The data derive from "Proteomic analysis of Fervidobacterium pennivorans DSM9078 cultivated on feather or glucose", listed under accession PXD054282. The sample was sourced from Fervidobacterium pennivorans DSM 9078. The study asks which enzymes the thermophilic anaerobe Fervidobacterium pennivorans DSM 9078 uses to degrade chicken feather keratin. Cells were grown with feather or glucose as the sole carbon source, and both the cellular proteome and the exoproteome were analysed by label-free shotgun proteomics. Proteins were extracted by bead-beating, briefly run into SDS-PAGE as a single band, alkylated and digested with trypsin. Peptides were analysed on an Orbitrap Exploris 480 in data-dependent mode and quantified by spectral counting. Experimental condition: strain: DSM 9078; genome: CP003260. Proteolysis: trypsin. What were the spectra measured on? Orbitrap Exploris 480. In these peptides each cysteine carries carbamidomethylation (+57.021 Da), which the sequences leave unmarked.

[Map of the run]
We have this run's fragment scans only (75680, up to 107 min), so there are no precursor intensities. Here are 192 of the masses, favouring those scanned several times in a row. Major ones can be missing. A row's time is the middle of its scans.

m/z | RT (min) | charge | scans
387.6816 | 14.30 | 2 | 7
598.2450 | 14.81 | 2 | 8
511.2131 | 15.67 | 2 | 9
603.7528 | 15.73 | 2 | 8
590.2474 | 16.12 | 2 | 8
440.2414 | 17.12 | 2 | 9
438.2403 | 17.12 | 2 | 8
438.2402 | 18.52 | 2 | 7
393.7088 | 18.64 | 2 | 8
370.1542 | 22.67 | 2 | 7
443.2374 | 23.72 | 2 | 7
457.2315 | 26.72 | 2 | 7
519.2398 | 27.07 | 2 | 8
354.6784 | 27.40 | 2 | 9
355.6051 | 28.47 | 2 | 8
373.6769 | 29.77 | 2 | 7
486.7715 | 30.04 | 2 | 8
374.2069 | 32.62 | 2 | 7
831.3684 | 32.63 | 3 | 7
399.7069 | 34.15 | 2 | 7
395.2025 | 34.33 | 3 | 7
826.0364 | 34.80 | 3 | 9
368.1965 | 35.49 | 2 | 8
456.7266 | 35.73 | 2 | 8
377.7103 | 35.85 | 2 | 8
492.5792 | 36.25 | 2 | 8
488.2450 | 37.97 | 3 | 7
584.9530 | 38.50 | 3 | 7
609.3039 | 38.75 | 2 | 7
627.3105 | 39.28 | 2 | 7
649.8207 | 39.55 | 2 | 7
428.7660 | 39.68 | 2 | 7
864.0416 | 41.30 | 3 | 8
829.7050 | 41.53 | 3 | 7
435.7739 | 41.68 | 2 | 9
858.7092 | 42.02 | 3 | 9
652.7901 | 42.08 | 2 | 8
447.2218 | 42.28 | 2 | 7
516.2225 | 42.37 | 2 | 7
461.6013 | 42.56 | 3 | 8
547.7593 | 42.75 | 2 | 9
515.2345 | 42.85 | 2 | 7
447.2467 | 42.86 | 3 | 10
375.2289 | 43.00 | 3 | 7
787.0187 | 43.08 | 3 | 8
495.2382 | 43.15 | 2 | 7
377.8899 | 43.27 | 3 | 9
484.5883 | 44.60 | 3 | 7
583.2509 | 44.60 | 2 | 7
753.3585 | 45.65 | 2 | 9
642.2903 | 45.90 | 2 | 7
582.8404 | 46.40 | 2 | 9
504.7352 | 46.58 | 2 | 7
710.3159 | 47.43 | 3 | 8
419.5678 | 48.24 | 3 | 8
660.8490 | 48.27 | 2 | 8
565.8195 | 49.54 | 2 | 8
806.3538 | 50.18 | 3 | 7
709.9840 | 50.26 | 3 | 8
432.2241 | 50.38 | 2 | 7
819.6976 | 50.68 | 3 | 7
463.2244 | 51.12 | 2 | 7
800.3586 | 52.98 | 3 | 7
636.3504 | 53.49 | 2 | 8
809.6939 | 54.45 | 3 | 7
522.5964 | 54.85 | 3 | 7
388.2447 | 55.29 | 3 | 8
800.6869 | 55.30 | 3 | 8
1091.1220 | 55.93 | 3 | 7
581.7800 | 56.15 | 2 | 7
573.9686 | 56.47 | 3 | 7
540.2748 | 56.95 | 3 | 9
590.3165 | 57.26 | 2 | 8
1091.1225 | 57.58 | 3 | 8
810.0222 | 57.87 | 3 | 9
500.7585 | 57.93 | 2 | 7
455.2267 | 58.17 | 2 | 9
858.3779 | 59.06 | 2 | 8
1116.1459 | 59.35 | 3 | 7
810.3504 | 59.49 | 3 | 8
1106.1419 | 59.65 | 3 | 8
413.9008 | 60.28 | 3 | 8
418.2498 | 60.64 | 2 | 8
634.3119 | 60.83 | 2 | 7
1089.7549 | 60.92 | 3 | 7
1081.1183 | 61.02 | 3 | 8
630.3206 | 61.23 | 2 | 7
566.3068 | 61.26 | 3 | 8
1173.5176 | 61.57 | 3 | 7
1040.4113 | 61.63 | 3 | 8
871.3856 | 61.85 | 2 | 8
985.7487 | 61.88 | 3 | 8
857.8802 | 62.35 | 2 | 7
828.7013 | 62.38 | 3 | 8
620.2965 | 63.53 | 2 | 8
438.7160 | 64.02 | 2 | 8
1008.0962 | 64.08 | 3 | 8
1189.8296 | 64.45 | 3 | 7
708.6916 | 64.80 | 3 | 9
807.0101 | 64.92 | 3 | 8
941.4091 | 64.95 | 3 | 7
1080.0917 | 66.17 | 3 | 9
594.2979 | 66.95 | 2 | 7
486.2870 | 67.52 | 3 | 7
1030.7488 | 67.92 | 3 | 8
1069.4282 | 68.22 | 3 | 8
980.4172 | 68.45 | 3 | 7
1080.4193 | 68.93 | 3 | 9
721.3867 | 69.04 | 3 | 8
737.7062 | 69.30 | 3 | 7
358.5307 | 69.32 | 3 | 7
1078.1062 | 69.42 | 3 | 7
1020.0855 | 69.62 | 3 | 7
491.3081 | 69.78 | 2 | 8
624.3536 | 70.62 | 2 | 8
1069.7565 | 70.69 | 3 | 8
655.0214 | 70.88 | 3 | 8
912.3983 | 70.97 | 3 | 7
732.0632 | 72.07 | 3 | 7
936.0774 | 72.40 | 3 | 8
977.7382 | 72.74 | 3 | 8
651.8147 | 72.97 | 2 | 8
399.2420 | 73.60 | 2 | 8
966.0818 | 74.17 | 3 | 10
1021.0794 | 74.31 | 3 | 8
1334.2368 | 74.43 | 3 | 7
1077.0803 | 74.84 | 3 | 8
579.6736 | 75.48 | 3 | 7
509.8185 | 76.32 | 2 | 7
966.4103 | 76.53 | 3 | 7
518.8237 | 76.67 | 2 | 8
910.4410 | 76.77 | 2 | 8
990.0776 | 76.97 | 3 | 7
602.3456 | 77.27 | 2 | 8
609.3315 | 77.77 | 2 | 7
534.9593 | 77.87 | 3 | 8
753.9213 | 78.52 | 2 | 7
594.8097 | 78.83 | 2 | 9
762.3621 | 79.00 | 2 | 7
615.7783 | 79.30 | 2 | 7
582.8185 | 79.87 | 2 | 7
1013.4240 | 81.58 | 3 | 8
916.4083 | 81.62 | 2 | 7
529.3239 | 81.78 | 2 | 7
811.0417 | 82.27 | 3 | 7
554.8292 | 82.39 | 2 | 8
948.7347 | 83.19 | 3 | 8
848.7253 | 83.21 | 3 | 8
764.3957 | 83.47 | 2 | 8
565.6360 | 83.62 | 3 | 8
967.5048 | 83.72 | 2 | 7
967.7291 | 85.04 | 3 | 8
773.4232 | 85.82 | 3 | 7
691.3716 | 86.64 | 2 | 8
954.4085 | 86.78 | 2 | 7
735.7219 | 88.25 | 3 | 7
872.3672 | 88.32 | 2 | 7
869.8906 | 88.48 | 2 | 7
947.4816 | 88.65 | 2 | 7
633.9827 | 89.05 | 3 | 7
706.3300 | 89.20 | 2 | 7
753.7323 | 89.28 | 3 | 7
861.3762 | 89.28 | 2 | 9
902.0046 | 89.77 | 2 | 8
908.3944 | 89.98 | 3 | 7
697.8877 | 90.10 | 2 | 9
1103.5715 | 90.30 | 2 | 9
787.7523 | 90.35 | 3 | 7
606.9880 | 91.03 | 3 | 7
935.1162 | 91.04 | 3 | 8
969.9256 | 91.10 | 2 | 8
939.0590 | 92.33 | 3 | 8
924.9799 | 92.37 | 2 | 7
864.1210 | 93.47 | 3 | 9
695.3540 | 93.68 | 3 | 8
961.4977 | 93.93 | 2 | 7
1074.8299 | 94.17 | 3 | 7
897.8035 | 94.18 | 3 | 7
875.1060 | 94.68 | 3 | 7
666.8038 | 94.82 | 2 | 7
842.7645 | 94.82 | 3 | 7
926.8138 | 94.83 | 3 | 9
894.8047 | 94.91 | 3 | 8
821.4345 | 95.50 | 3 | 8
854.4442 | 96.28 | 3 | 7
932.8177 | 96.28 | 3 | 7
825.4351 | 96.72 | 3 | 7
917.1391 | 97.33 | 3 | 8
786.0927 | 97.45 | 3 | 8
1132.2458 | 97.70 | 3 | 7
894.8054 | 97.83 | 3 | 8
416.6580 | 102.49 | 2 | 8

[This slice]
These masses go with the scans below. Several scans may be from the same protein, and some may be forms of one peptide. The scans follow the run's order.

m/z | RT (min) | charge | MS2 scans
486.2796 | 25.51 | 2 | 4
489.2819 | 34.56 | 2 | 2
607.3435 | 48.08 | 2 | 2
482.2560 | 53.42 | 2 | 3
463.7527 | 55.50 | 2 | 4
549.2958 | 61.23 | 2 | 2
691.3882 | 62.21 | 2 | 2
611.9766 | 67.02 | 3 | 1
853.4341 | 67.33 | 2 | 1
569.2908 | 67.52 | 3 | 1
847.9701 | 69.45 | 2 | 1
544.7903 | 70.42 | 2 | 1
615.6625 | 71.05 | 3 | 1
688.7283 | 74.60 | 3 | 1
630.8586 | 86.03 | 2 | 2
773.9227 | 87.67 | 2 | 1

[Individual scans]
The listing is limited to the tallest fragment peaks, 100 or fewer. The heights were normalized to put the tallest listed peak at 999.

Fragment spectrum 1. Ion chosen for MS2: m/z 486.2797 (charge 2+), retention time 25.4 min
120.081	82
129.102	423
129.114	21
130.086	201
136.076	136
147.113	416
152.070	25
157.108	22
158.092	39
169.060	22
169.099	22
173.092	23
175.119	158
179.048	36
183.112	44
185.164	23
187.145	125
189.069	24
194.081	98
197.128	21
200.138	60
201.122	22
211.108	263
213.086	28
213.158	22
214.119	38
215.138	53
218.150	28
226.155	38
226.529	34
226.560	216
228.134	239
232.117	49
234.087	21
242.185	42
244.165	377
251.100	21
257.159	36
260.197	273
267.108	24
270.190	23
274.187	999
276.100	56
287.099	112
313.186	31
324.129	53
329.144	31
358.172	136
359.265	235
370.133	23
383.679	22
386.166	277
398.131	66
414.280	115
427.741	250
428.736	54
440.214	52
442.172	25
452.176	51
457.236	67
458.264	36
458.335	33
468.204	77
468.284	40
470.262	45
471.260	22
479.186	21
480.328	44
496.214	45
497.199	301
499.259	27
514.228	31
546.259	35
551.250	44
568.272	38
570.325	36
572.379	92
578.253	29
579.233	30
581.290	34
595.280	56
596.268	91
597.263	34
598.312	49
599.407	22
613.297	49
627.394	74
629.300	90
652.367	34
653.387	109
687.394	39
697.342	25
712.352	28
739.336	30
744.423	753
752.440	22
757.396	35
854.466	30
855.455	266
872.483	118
Assignment: VQGDNVVIK (firm)
Protein: ABC-type dipeptide transport system, periplasmic component (Ferpe_0761, H9UBI5)
Peak assignments: y1-H2O (129.102); y1-NH3 (130.086); y1 (147.113); internal-VI-CO (185.164); a2 (200.138); b2-NH3 (211.108); internal-VI (213.158); internal-NV (214.119); b2 (228.134); y2-H2O (242.185); a3 (257.159); y2 (260.197); internal-GDN (287.099); internal-NVV (313.186); internal-DNV (329.144); y3 (359.265); internal-GDNV (386.166); y8-H2O++ (427.741); y4 (458.335); b5-H2O (496.214); b5-NH3 (497.199); b5 (514.228); y5 (572.379); b6-H2O (595.280); b6-NH3 (596.268); b6 (613.297); y6 (687.394); b7 (712.352); y7 (744.423); y8-H2O (854.466); y8-NH3 (855.455); y8 (872.483)

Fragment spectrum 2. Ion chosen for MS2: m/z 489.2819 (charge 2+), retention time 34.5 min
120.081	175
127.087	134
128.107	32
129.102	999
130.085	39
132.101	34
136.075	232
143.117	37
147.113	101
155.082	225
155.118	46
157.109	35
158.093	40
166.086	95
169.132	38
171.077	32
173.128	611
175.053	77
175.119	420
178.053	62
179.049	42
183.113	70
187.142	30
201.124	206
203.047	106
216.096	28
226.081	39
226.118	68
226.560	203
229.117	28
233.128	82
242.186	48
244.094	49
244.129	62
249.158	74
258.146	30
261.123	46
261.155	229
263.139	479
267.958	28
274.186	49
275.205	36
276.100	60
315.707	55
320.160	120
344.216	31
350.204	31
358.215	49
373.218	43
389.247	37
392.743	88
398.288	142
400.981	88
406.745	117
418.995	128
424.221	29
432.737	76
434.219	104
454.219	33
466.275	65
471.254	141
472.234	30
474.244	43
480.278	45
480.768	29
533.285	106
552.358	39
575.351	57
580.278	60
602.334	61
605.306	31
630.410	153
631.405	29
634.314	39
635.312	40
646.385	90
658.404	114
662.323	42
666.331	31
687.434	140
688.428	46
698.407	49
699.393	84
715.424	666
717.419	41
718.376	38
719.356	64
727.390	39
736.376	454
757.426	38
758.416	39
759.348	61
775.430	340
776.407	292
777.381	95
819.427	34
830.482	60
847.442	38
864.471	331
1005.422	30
Assignment: LKRPYGPF (firm)
Protein: ABC-type dipeptide transport system, periplasmic component (Ferpe_0761, H9UBI5)
Peak assignments: immonium F (120.081); immonium Y (136.075); y1 (166.086); b2 (242.186); y2 (263.139); y3 (320.160); b6++ (358.215); b3 (398.288); b7++ (406.745); y7-NH3++ (424.221); y7++ (432.737); internal-RPYG (474.244); parent-H2O++ (480.278); parent-NH3++ (480.768); y5 (580.278); a5 (630.410); b5 (658.404); a6 (687.434); b6 (715.424); y6-NH3 (719.356); y6 (736.376); y7-NH3 (847.442); y7 (864.471)

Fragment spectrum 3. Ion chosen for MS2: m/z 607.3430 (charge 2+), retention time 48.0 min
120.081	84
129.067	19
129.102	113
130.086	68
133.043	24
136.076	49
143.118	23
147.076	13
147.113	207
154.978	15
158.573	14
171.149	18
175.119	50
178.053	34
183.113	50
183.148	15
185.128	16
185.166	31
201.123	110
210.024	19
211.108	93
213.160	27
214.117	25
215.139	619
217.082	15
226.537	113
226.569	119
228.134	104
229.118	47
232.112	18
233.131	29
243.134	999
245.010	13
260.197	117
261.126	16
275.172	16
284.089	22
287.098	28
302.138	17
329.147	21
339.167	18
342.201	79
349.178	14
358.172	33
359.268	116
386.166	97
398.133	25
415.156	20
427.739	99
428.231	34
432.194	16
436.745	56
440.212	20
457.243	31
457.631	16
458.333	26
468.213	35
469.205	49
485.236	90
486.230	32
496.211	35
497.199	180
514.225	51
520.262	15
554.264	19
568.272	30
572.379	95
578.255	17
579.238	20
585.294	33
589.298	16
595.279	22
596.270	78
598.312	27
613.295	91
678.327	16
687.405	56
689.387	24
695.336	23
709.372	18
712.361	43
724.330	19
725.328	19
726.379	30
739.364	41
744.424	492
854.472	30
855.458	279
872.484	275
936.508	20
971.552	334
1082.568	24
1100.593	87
Compared with scan 1, this peptide measures about 242.13 Da heavier. The peaks in common include that scan's y1, y2, y3, y4, y5, y6, y7 and y8.
Assignment: IEVQGDNVVIK (firm)
Protein: ABC-type dipeptide transport system, periplasmic component (Ferpe_0761, H9UBI5)
Peak assignments: y1-H2O (129.102); y1-NH3 (130.086); y1 (147.113); internal-VI-CO (185.166); internal-EV-CO (201.123); internal-EV-H2O (211.108); internal-VI (213.160); internal-NV (214.117); a2 (215.139); internal-VQ (228.134); internal-EV (229.118); b2 (243.134); y2 (260.197); internal-GDN (287.098); internal-DNV (329.147); b3 (342.201); y3 (359.268); internal-GDNV (386.166); internal-QGDN (415.156); y8-H2O++ (427.739); y8-NH3++ (428.231); y8++ (436.745); y4 (458.333); y5 (572.379); y6 (687.405); y7 (744.424); y8-H2O (854.472); y8-NH3 (855.458); y8 (872.484); y9 (971.552); y10 (1100.593)

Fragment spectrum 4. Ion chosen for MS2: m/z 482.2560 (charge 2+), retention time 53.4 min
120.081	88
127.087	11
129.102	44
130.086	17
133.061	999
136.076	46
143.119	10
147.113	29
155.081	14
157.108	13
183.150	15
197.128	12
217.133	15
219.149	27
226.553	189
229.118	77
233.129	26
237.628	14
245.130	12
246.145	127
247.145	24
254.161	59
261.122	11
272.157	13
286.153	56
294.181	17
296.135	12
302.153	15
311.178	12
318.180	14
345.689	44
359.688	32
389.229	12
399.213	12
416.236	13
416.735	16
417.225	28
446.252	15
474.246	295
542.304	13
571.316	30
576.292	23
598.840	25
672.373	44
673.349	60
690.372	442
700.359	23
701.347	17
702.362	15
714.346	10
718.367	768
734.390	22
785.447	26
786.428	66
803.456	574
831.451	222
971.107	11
Assignment: RPYGPFLN (firm)
Protein: ABC-type dipeptide transport system, periplasmic component (Ferpe_0761, H9UBI5)
Peak assignments: immonium F (120.081); internal-GP-CO (127.087); y1 (133.061); immonium Y (136.076); internal-GP (155.081); internal-PF-CO (217.133); y2-NH3 (229.118); internal-PY-CO (233.129); b4++ (237.628); internal-PF (245.130); y2 (246.145); b2 (254.161); internal-PY (261.122); b5++ (286.153); b6++ (359.688); a3 (389.229); b3-H2O (399.213); b3 (417.225); a4 (446.252); b4 (474.246); a6 (690.372); b6-H2O (700.359); b6-NH3 (701.347); b6 (718.367); a7 (803.456); b7 (831.451)

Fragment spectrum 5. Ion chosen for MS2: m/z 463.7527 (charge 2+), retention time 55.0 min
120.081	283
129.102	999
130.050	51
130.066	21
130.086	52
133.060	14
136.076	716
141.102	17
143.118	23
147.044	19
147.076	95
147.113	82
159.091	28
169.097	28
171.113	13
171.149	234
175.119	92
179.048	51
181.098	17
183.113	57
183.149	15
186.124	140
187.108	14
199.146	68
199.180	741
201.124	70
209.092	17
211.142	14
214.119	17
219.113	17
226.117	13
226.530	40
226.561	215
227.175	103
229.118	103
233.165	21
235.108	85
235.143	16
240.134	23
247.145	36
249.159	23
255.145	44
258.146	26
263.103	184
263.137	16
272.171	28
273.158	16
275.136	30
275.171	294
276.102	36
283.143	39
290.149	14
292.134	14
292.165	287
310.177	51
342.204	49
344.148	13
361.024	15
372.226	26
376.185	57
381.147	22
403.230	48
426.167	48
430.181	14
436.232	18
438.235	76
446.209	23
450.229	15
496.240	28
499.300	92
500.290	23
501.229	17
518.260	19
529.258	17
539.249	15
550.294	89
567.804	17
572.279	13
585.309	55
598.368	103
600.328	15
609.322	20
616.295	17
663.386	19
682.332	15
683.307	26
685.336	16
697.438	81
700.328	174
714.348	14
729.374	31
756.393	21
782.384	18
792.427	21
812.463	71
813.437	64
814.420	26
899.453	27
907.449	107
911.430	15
Assignment: LIDFYKQ (speculative)
Protein: ABC-type dipeptide transport system, periplasmic component (Ferpe_0761, H9UBI5), if the peptide is right
Peak assignments: immonium F (120.081); y1-NH3 (130.050); immonium Y (136.076); y1 (147.076); a2 (199.180); b2 (227.175); y2-NH3 (258.146); y2 (275.171); b3 (342.204); internal-IDF (376.185); internal-DFY (426.167); y3 (438.235); internal-IDFY (539.249); y5-NH3 (683.307); y5 (700.328)

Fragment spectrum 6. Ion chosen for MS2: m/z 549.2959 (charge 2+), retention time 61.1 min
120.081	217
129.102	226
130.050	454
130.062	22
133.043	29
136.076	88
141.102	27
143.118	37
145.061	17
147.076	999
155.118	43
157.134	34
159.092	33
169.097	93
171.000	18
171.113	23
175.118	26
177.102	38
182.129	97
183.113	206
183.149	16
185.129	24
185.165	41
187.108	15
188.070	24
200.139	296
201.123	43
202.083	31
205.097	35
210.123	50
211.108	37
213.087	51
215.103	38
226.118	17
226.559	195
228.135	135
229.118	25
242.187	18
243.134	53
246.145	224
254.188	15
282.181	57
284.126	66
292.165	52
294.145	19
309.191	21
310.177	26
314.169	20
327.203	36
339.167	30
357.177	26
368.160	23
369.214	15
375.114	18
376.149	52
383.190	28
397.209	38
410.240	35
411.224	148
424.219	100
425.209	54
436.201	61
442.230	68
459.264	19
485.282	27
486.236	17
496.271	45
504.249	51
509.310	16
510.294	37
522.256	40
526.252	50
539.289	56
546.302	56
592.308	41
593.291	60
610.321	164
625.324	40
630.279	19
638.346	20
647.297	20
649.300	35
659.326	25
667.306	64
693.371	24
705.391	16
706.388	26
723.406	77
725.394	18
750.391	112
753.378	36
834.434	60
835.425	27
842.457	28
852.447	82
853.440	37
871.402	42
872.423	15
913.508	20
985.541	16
Assignment: QVVDPAIEVQ (firm)
Protein: ABC-type dipeptide transport system, periplasmic component (Ferpe_0761, H9UBI5)
Peak assignments: y1-NH3 (130.050); internal-PA-CO (141.102); y1 (147.076); internal-AI-CO (157.134); internal-PA (169.097); internal-AI (185.129); internal-VD-CO (187.108); a2 (200.139); b2-H2O (210.123); b2-NH3 (211.108); internal-DP (213.087); internal-VD (215.103); b2 (228.135); y2-NH3 (229.118); internal-IE (243.134); y2 (246.145); internal-PAI (282.181); internal-DPA (284.126); b3-H2O (309.191); b3-NH3 (310.177); internal-VVD (314.169); b3 (327.203); y3-H2O (357.177); internal-VDPA (383.190); internal-DPAI (397.209); internal-VVDP (411.224); b4-H2O (424.219); b4 (442.230); internal-PAIEV (510.294); b5-NH3 (522.256); b5 (539.289); b6-H2O (592.308); b6-NH3 (593.291); b6 (610.321); y6-H2O (638.346); b7-H2O (705.391); b7 (723.406); y7-H2O (753.378); b8-H2O (834.434); b8-NH3 (835.425); b8 (852.447)

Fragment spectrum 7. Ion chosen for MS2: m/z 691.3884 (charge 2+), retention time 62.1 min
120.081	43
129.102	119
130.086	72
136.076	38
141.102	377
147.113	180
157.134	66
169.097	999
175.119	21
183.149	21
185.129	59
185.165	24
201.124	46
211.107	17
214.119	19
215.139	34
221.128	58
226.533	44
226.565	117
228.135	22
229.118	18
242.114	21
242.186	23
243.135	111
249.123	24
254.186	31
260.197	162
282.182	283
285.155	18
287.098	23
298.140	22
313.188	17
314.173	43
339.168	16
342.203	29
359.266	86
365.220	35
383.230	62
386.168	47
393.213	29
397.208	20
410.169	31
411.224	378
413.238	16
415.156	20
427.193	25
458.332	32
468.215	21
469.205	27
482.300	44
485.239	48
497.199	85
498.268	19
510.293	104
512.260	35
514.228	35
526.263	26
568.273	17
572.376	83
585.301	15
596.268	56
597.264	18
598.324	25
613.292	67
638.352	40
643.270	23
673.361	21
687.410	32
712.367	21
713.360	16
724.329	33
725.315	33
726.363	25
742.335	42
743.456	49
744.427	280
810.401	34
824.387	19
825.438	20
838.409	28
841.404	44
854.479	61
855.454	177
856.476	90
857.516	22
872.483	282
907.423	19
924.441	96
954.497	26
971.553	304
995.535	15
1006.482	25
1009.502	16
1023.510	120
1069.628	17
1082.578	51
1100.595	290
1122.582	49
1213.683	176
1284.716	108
Relative to scan 3, this peptide measures about 168.09 Da heavier. The peaks in common include scan 3's y3, y4, y5, y6, y7, y8, y9 and y10. Moved by the same mass: scan 3's b2 to 411.224 (b4 here), b3 to 510.293 (b5 here).
Assignment: PAIEVQGDNVVIK (firm)
Protein: ABC-type dipeptide transport system, periplasmic component (Ferpe_0761, H9UBI5)
Peak assignments: y1-H2O (129.102); y1-NH3 (130.086); a2 (141.102); y1 (147.113); internal-AI-CO (157.134); b2 (169.097); internal-AI (185.129); internal-EV-CO (201.124); internal-EV-H2O (211.107); internal-NV (214.119); internal-IE-CO (215.139); internal-VQ (228.135); internal-EV (229.118); y2-H2O (242.186); internal-IE (243.135); a3 (254.186); y2 (260.197); b3 (282.182); internal-VQG (285.155); internal-GDN (287.098); internal-NVV (313.188); internal-AIE (314.173); internal-IEV (342.203); y3 (359.266); a4 (383.230); internal-GDNV (386.168); b4-H2O (393.213); b4 (411.224); internal-AIEV (413.238); internal-QGDN (415.156); y4 (458.332); a5 (482.300); b5 (510.293); y5 (572.376); b6 (638.352); y6 (687.410); y7 (744.427); b8 (810.401); y8-H2O (854.479); y8-NH3 (855.454); y8 (872.483); b9-NH3 (907.423); b9 (924.441); y9 (971.553); b10-NH3 (1006.482); b10 (1023.510); y10-H2O (1082.578); y10 (1100.595); b11 (1122.582); y11 (1213.683); y12 (1284.716)

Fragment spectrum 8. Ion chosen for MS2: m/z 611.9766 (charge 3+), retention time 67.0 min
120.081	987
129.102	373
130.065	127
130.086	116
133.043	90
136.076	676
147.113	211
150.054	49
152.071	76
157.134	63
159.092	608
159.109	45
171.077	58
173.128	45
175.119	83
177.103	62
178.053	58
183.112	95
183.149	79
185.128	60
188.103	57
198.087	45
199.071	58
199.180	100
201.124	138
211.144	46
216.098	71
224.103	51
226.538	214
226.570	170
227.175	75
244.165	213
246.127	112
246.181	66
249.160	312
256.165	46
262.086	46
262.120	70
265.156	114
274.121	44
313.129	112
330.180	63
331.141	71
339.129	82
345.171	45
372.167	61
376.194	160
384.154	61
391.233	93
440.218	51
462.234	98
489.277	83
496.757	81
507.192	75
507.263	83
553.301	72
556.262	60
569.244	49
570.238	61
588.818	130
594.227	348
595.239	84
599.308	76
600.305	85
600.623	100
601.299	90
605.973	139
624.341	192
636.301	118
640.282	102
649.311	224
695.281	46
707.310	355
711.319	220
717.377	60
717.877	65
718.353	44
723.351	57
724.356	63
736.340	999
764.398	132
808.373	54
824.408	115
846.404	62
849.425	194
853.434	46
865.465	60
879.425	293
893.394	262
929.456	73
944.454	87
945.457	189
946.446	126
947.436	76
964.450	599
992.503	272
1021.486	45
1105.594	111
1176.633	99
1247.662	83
Assignment: QSANWAAILDKETCVK (firm)
Protein: ABC-type dipeptide transport system, periplasmic component (Ferpe_0761, H9UBI5)
Peak assignments: y1-H2O (129.102); y1-NH3 (130.086); immonium C(cam) (133.043); y1 (147.113); immonium W (159.092); a2 (188.103); b2-H2O (198.087); b2-NH3 (199.071); b2 (216.098); y2 (246.181); internal-AAI (256.165); internal-ANW (372.167); b4-NH3 (384.154); y7++ (440.218); y8++ (496.757); y4 (507.263); y9++ (553.301); b5-H2O (569.244); b5-NH3 (570.238); y10++ (588.818); parent-H2O+++ (605.973); y11++ (624.341); y5 (636.301); b6-H2O (640.282); b7-H2O (711.319); y12++ (717.377); y12++ isotope (717.877); y6 (764.398); b8-H2O (824.408); y15++ (853.434); y7 (879.425); y8 (992.503); y9 (1105.594); y10 (1176.633); y11 (1247.662)

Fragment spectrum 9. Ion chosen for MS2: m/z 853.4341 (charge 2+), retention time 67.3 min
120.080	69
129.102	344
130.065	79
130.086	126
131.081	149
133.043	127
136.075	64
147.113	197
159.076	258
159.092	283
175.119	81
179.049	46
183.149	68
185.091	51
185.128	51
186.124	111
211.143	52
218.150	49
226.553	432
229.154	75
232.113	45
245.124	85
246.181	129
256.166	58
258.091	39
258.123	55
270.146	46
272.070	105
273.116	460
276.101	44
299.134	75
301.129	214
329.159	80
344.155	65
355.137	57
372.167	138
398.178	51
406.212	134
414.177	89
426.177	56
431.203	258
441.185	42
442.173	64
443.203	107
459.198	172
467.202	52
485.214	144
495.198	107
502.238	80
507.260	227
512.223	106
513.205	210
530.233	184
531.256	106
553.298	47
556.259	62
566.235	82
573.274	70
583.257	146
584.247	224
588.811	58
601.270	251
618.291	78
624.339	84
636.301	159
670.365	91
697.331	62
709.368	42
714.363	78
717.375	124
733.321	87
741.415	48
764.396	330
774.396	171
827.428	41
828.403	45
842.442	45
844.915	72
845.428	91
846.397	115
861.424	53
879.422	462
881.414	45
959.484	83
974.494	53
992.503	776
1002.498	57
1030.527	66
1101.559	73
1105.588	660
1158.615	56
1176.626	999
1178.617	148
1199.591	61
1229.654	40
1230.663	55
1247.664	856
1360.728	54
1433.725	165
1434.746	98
Against scan 8, this peptide measures about 128.05 Da lighter. Shared peaks include scan 8's y8, y9, y9++, y10, y10++, y11, y11++ and y12++.
Assignment: SANWAAILDKETCVK (firm)
Protein: ABC-type dipeptide transport system, periplasmic component (Ferpe_0761, H9UBI5)
Peak assignments: y1-H2O (129.102); y1-NH3 (130.086); a2 (131.081); immonium C(cam) (133.043); y1 (147.113); b2 (159.076); immonium W (159.092); internal-AI (185.128); y2-NH3 (229.154); a3 (245.124); y2 (246.181); internal-AAI (256.166); internal-WA (258.123); b3 (273.116); internal-NW (301.129); internal-WAA (329.159); internal-ANW (372.167); y3 (406.212); y7-H2O++ (431.203); b4-H2O (441.185); b4-NH3 (442.173); internal-ANWA (443.203); b4 (459.198); a5 (502.238); y4 (507.260); b5-H2O (512.223); b5-NH3 (513.205); b5 (530.233); y9++ (553.298); a6 (573.274); b6-H2O (583.257); b6-NH3 (584.247); y10++ (588.811); b6 (601.270); y5-H2O (618.291); y11++ (624.339); y5 (636.301); b7-NH3 (697.331); b7 (714.363); y12++ (717.375); y6 (764.396); y13++ (774.396); b8 (827.428); parent-NH3++ (844.915); y7 (879.422); y8-H2O (974.494); y8 (992.503); y9 (1105.588); y10-H2O (1158.615); y10 (1176.626); b11 (1199.591); y11-H2O (1229.654); y11-H2O isotope (1230.663); y11 (1247.664); y12 (1433.725)

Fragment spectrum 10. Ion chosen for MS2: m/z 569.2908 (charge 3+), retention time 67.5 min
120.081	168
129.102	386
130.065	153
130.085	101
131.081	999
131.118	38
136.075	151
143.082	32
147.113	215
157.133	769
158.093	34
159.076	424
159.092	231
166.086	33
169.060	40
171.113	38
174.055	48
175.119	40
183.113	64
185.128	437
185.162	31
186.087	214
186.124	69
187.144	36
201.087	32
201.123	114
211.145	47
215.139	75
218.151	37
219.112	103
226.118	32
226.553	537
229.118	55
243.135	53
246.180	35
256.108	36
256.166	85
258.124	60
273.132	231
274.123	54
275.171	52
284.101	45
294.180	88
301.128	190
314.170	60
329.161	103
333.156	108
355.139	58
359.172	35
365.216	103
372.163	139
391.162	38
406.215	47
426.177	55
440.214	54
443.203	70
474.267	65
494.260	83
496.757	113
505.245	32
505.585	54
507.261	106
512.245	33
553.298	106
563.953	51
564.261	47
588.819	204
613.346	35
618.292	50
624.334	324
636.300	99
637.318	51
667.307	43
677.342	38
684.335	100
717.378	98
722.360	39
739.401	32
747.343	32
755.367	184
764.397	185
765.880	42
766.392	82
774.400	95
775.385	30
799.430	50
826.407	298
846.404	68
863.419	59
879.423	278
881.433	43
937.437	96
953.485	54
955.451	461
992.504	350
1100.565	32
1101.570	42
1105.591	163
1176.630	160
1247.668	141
The same neutral mass as scan 9, in a different charge state and at about the same time. The peaks in common include scan 9's y9, y9++, y10, y10++, y11, y11++, y12++ and y13++.
Assignment: SANWAAILDKETCVK (firm)
Protein: ABC-type dipeptide transport system, periplasmic component (Ferpe_0761, H9UBI5)
Peak assignments: y1-H2O (129.102); y1-NH3 (130.085); a2 (131.081); y1 (147.113); b2 (159.076); immonium W (159.092); y2 (246.180); internal-AAI (256.166); internal-WAA (329.161); y3 (406.215); y7++ (440.214); internal-ANWA (443.203); y8++ (496.757); y4 (507.261); y9++ (553.298); y10++ (588.819); y5-H2O (618.292); y11++ (624.334); y5 (636.300); y12++ (717.378); y6 (764.397); y13-NH3++ (765.880); y13++ (774.400); y7 (879.423); y8 (992.504); y9 (1105.591); y10 (1176.630); y11 (1247.668)

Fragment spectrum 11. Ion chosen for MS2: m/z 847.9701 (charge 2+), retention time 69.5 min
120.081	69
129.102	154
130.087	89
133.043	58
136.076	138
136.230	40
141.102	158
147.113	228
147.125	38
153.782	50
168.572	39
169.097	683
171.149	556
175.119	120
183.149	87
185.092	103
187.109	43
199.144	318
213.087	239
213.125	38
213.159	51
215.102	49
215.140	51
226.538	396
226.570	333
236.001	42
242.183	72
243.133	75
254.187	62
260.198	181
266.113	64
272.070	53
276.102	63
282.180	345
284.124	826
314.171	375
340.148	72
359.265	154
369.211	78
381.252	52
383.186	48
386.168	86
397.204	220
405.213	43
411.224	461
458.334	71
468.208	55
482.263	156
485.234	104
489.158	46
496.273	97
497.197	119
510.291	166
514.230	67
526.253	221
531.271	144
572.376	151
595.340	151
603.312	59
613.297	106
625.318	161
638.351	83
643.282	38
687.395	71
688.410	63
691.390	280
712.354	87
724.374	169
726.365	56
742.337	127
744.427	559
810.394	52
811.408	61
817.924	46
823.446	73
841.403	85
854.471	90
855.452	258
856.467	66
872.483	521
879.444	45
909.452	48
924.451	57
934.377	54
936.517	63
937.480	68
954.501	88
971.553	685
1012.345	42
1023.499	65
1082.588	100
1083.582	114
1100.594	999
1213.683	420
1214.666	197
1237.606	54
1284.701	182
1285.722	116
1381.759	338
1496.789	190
Against scan 7, the neutral mass is about 313.16 Da heavier. Recurring here: that scan's y5, y6, y7, y8, y9, y10, y11 and y12. Shifted by that mass: that scan's b2 to 482.263 (b5 here), b3 to 595.340 (b6 here), b5 to 823.446 (b8 here), b9 to 1237.606 (b12 here).
Assignment: VVDPAIEVQGDNVVIK (firm)
Protein: ABC-type dipeptide transport system, periplasmic component (Ferpe_0761, H9UBI5)
Peak assignments: y1-H2O (129.102); y1-NH3 (130.087); internal-PA-CO (141.102); y1 (147.113); internal-PA (169.097); a2 (171.149); internal-DP-CO (185.092); internal-VD-CO (187.109); b2 (199.144); internal-DP (213.087); internal-VI (213.159); internal-VD (215.102); internal-IE-CO (215.140); internal-IE (243.133); y2 (260.198); internal-PAI (282.180); internal-DPA (284.124); b3 (314.171); y3 (359.265); internal-GDNV (386.168); b4 (411.224); y4 (458.334); b5 (482.263); internal-PAIEV (510.291); y5 (572.376); b6 (595.340); internal-PAIEVQ (638.351); y6 (687.395); y13++ (691.390); y7 (744.427); b8 (823.446); y8-H2O (854.471); y8-NH3 (855.452); y8 (872.483); y9 (971.553); y10-H2O (1082.588); y10-NH3 (1083.582); y10 (1100.594); y11 (1213.683); b12 (1237.606); y12 (1284.701); y13 (1381.759); y14 (1496.789)

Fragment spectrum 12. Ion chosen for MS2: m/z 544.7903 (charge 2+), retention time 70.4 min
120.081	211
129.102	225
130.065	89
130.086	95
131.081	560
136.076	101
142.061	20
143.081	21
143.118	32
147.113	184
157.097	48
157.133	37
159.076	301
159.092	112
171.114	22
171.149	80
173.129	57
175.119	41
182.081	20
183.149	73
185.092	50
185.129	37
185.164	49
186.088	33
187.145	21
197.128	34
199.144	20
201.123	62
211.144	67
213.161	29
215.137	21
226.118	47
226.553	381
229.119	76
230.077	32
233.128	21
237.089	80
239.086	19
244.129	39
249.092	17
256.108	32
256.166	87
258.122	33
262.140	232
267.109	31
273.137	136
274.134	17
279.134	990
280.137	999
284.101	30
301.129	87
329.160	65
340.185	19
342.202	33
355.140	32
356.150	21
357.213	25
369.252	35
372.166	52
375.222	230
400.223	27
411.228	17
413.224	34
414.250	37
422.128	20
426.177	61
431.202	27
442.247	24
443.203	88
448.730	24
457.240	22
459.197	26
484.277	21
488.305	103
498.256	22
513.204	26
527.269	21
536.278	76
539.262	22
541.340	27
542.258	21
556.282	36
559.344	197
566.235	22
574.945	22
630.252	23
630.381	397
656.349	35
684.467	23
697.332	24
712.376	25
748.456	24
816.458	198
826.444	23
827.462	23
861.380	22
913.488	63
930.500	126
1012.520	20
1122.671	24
Against scan 10, this peptide measures about 617.28 Da lighter. Shared peaks include scan 10's b2 and y1. Moved by the same mass: that scan's y7 to 262.140 (y2 here), y8 to 375.222 (y3 here), y9 to 488.305 (y4 here), y10 to 559.344 (y5 here), y11 to 630.381 (y6 here).
Assignment: SANWAAILDK (firm)
Protein: ABC-type dipeptide transport system, periplasmic component (Ferpe_0761, H9UBI5)
Peak assignments: y1-H2O (129.102); y1-NH3 (130.086); a2 (131.081); y1 (147.113); b2 (159.076); immonium W (159.092); y2-H2O (244.129); internal-AAI (256.166); y2 (262.140); internal-WAA (329.160); internal-ILD (342.202); y3-H2O (357.213); internal-AAIL (369.252); internal-ANW (372.166); y3 (375.222); y7-NH3++ (400.223); a4 (431.202); internal-WAAI (442.247); internal-ANWA (443.203); y8-NH3++ (457.240); b4 (459.197); y4 (488.305); b5-NH3 (513.204); parent-NH3++ (536.278); y5 (559.344); y6 (630.381); b7-NH3 (697.332); y7 (816.458); y8 (930.500)

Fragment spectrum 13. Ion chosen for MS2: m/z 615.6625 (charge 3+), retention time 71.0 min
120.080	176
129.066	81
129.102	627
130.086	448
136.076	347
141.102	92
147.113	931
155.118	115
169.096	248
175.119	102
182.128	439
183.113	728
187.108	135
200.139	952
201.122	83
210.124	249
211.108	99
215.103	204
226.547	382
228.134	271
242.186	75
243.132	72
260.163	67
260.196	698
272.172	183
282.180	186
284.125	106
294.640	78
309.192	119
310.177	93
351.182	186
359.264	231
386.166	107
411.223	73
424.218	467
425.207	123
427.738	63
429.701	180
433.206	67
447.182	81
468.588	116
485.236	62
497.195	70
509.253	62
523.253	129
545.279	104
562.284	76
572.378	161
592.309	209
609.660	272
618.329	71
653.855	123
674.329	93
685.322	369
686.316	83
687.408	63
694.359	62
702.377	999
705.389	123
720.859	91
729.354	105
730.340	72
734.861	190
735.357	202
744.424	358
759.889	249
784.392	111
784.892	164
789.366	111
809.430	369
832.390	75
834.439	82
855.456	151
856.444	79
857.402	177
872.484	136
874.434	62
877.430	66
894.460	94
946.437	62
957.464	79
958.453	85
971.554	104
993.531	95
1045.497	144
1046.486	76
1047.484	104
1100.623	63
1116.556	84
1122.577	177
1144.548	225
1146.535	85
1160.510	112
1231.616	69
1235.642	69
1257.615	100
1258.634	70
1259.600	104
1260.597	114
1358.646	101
Against scan 11, this peptide measures about 150.04 Da heavier. Shared peaks include that scan's y1, y2, y3, y5, y6, y7, y8 and y9.
Assignment: QVVDPAIEVQGDNVVIK, carrying a sodium ion in place of a proton (+21.982 Da) at an undetermined site (good)
Protein: ABC-type dipeptide transport system, periplasmic component (Ferpe_0761, H9UBI5)
Peak assignments: y1-H2O (129.102); y1-NH3 (130.086); internal-PA-CO (141.102); y1 (147.113); internal-PA (169.096); internal-VD-CO (187.108); a2 (200.139); b2-H2O (210.124); b2-NH3 (211.108); internal-VD (215.103); b2 (228.134); y2-H2O (242.186); y2 (260.196); internal-PAI (282.180); internal-DPA (284.125); b3-H2O (309.192); b3-NH3 (310.177); y3 (359.264); internal-GDNV (386.166); internal-VVDP (411.223); b4-H2O (424.218); b4-NH3 (425.207); y8-H2O++ (427.738); internal-PAIE[Cation:Na] (433.206); y5 (572.378); b6-H2O (592.309); parent-H2O+++ (609.660); y11++ (618.329); y12++ (653.855); y6 (687.408); y13++ (702.377); b7-H2O (705.389); y7 (744.424); y14++ (759.889); y15++ (809.430); y8-NH3 (855.456); b8-NH3 (857.402); y8 (872.484); b8 (874.434); y9 (971.554); y10 (1122.577); y11 (1235.642)

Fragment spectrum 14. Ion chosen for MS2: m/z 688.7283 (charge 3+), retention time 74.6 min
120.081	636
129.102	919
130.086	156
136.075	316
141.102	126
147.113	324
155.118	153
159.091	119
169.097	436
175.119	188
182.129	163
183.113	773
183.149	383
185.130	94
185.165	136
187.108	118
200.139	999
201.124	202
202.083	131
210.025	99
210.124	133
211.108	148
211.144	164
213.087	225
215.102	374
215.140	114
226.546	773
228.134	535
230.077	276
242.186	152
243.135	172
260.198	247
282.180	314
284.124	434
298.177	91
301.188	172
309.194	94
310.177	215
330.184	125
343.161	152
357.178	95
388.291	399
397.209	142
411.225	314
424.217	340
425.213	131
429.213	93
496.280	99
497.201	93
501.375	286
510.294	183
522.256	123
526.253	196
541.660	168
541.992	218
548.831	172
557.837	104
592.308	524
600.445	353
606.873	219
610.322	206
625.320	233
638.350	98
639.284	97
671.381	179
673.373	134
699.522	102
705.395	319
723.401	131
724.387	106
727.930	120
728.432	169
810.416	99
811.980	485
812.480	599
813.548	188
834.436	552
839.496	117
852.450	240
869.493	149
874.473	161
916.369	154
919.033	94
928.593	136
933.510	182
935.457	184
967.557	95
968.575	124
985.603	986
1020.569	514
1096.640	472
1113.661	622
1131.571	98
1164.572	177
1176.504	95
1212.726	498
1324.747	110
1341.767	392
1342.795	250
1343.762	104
Compared with scan 11, this peptide measures about 369.24 Da heavier. Shared peaks include scan 11's y1 and y2. Shifted by that mass: scan 11's y7 to 1113.661 (y10 here).
Assignment: QVVDPAIEVQGDNVVIKLK (firm)
Protein: ABC-type dipeptide transport system, periplasmic component (Ferpe_0761, H9UBI5)
Peak assignments: y1-H2O (129.102); y1-NH3 (130.086); internal-PA-CO (141.102); y1 (147.113); internal-PA (169.097); internal-AI (185.130); internal-VD-CO (187.108); a2 (200.139); internal-DN-CO (202.083); b2-H2O (210.124); b2-NH3 (211.108); internal-DP (213.087); internal-VD (215.102); internal-IE-CO (215.140); b2 (228.134); internal-DN (230.077); y2-H2O (242.186); internal-IE (243.135); y2 (260.198); internal-PAI (282.180); internal-DPA (284.124); b3-H2O (309.194); b3-NH3 (310.177); internal-EVQ (357.178); y3 (388.291); internal-DPAI (397.209); internal-VVDP (411.225); b4-H2O (424.217); y4 (501.375); internal-PAIEV (510.294); b5-NH3 (522.256); y10-NH3++ (548.831); b6-H2O (592.308); y5 (600.445); y11++ (606.873); b6 (610.322); internal-PAIEVQ (638.350); y12++ (671.381); y6 (699.522); b7-H2O (705.395); b7 (723.401); y13++ (727.930); y13++ isotope (728.432); y15++ (811.980); y15++ isotope (812.480); y7 (813.548); b8-H2O (834.436); b8 (852.450); y16++ (869.493); y17++ (919.033); y8 (928.593); b9-H2O (933.510); y18++ (968.575); y9 (985.603); y10-NH3 (1096.640); y10 (1113.661); y11 (1212.726); y12-NH3 (1324.747); y12 (1341.767)

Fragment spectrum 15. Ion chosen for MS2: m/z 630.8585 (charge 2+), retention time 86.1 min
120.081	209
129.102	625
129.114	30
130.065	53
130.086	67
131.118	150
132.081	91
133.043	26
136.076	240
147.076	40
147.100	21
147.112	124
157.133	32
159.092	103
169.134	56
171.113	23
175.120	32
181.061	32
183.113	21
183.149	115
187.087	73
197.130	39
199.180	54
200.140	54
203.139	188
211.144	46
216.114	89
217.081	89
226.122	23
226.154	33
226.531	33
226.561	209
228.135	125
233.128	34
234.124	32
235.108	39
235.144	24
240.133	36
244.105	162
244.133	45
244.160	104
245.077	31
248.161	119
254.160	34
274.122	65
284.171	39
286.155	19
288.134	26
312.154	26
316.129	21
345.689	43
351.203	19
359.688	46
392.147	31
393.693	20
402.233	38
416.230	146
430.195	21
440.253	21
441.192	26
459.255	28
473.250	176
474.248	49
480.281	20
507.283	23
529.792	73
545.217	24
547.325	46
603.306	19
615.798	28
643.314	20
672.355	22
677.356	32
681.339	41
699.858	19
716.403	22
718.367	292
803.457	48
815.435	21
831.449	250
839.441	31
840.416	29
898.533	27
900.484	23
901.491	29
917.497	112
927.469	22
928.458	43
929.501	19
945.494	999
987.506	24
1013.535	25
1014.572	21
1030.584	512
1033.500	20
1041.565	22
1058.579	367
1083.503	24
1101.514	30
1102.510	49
Against scan 4, the neutral mass is about 297.21 Da heavier. Shared peaks include scan 4's b2, b4, b5++, b6, b6++ and b7.
Assignment: RPYGPFLNIIA (firm)
Protein: ABC-type dipeptide transport system, periplasmic component (Ferpe_0761, H9UBI5)
Peak assignments: immonium F (120.081); a1 (129.114); immonium Y (136.076); y2 (203.139); b2 (254.160); b5++ (286.155); b6++ (359.688); b7++ (416.230); b8++ (473.250); b4 (474.248); b9++ (529.792); b6 (718.367); a7 (803.457); b7 (831.449); a8 (917.497); b8-NH3 (928.458); b8 (945.494); a9 (1030.584); b9 (1058.579)

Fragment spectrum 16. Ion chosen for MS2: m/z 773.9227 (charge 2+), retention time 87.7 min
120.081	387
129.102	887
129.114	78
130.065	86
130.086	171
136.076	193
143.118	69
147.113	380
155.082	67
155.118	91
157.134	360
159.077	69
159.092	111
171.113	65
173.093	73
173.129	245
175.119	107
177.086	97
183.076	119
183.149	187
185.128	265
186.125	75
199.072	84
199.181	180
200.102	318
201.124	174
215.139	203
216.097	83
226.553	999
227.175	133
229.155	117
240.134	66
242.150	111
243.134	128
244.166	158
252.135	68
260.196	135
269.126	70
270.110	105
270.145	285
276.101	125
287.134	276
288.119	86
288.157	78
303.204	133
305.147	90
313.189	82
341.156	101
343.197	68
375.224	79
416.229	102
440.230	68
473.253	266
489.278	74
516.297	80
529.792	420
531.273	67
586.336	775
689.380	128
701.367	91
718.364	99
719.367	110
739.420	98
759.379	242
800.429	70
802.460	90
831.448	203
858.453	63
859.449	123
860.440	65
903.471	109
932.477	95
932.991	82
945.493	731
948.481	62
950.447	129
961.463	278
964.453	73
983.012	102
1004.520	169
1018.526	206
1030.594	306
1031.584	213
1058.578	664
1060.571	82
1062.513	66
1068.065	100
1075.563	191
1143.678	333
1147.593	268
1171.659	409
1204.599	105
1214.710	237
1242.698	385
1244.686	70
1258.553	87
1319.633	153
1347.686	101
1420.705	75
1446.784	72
Against scan 15, the neutral mass is about 286.13 Da heavier. The peaks in common include that scan's b6, b7, b7++, b8, b8++, b9 and b9++.
Assignment: RPYGPFLNIIAQSA (firm)
Protein: ABC-type dipeptide transport system, periplasmic component (Ferpe_0761, H9UBI5)
Peak assignments: immonium F (120.081); a1 (129.114); immonium Y (136.076); y2-H2O (159.077); y2 (177.086); y3-H2O (287.134); y3-NH3 (288.119); y3 (305.147); internal-IAQ (313.189); b7++ (416.229); b8++ (473.253); b9++ (529.792); b10++ (586.336); b6 (718.364); b7 (831.448); b8 (945.493); b9 (1058.578); b10 (1171.659); a11 (1214.710); b11 (1242.698)

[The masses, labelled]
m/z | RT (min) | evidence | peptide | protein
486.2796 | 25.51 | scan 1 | VQGDNVVIK | ABC-type dipeptide transport system, periplasmic component (H9UBI5)
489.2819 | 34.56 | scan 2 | LKRPYGPF | ABC-type dipeptide transport system, periplasmic component (H9UBI5)
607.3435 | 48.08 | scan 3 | IEVQGDNVVIK | ABC-type dipeptide transport system, periplasmic component (H9UBI5)
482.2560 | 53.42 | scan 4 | RPYGPFLN | ABC-type dipeptide transport system, periplasmic component (H9UBI5)
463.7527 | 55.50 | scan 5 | LIDFYKQ (only a guess) | ABC-type dipeptide transport system, periplasmic component (H9UBI5), if the peptide is right
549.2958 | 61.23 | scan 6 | QVVDPAIEVQ | ABC-type dipeptide transport system, periplasmic component (H9UBI5)
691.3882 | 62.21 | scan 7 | PAIEVQGDNVVIK | ABC-type dipeptide transport system, periplasmic component (H9UBI5)
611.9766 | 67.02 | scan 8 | QSANWAAILDKETCVK | ABC-type dipeptide transport system, periplasmic component (H9UBI5)
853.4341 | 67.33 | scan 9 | SANWAAILDKETCVK | ABC-type dipeptide transport system, periplasmic component (H9UBI5)
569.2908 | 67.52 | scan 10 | SANWAAILDKETCVK | ABC-type dipeptide transport system, periplasmic component (H9UBI5)
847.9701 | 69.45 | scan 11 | VVDPAIEVQGDNVVIK | ABC-type dipeptide transport system, periplasmic component (H9UBI5)
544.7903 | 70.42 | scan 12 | SANWAAILDK | ABC-type dipeptide transport system, periplasmic component (H9UBI5)
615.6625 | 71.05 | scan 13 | QVVDPAIEVQGDNVVIK, carrying a sodium ion in place of a proton (+21.982 Da) at an undetermined site | ABC-type dipeptide transport system, periplasmic component (H9UBI5)
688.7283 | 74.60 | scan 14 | QVVDPAIEVQGDNVVIKLK | ABC-type dipeptide transport system, periplasmic component (H9UBI5)
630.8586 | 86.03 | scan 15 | RPYGPFLNIIA | ABC-type dipeptide transport system, periplasmic component (H9UBI5)
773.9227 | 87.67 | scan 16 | RPYGPFLNIIAQSA | ABC-type dipeptide transport system, periplasmic component (H9UBI5)

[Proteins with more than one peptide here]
- Scans 1, 2, 3, 4, 6, 7, 8, 9, 10, 11, 12, 13, 14, 15 and 16: 14 peptides of ABC-type dipeptide transport system, periplasmic component (Ferpe_0761, H9UBI5). These scans cover residues 178-223 of its 615 residues. Scan 5 may belong here too.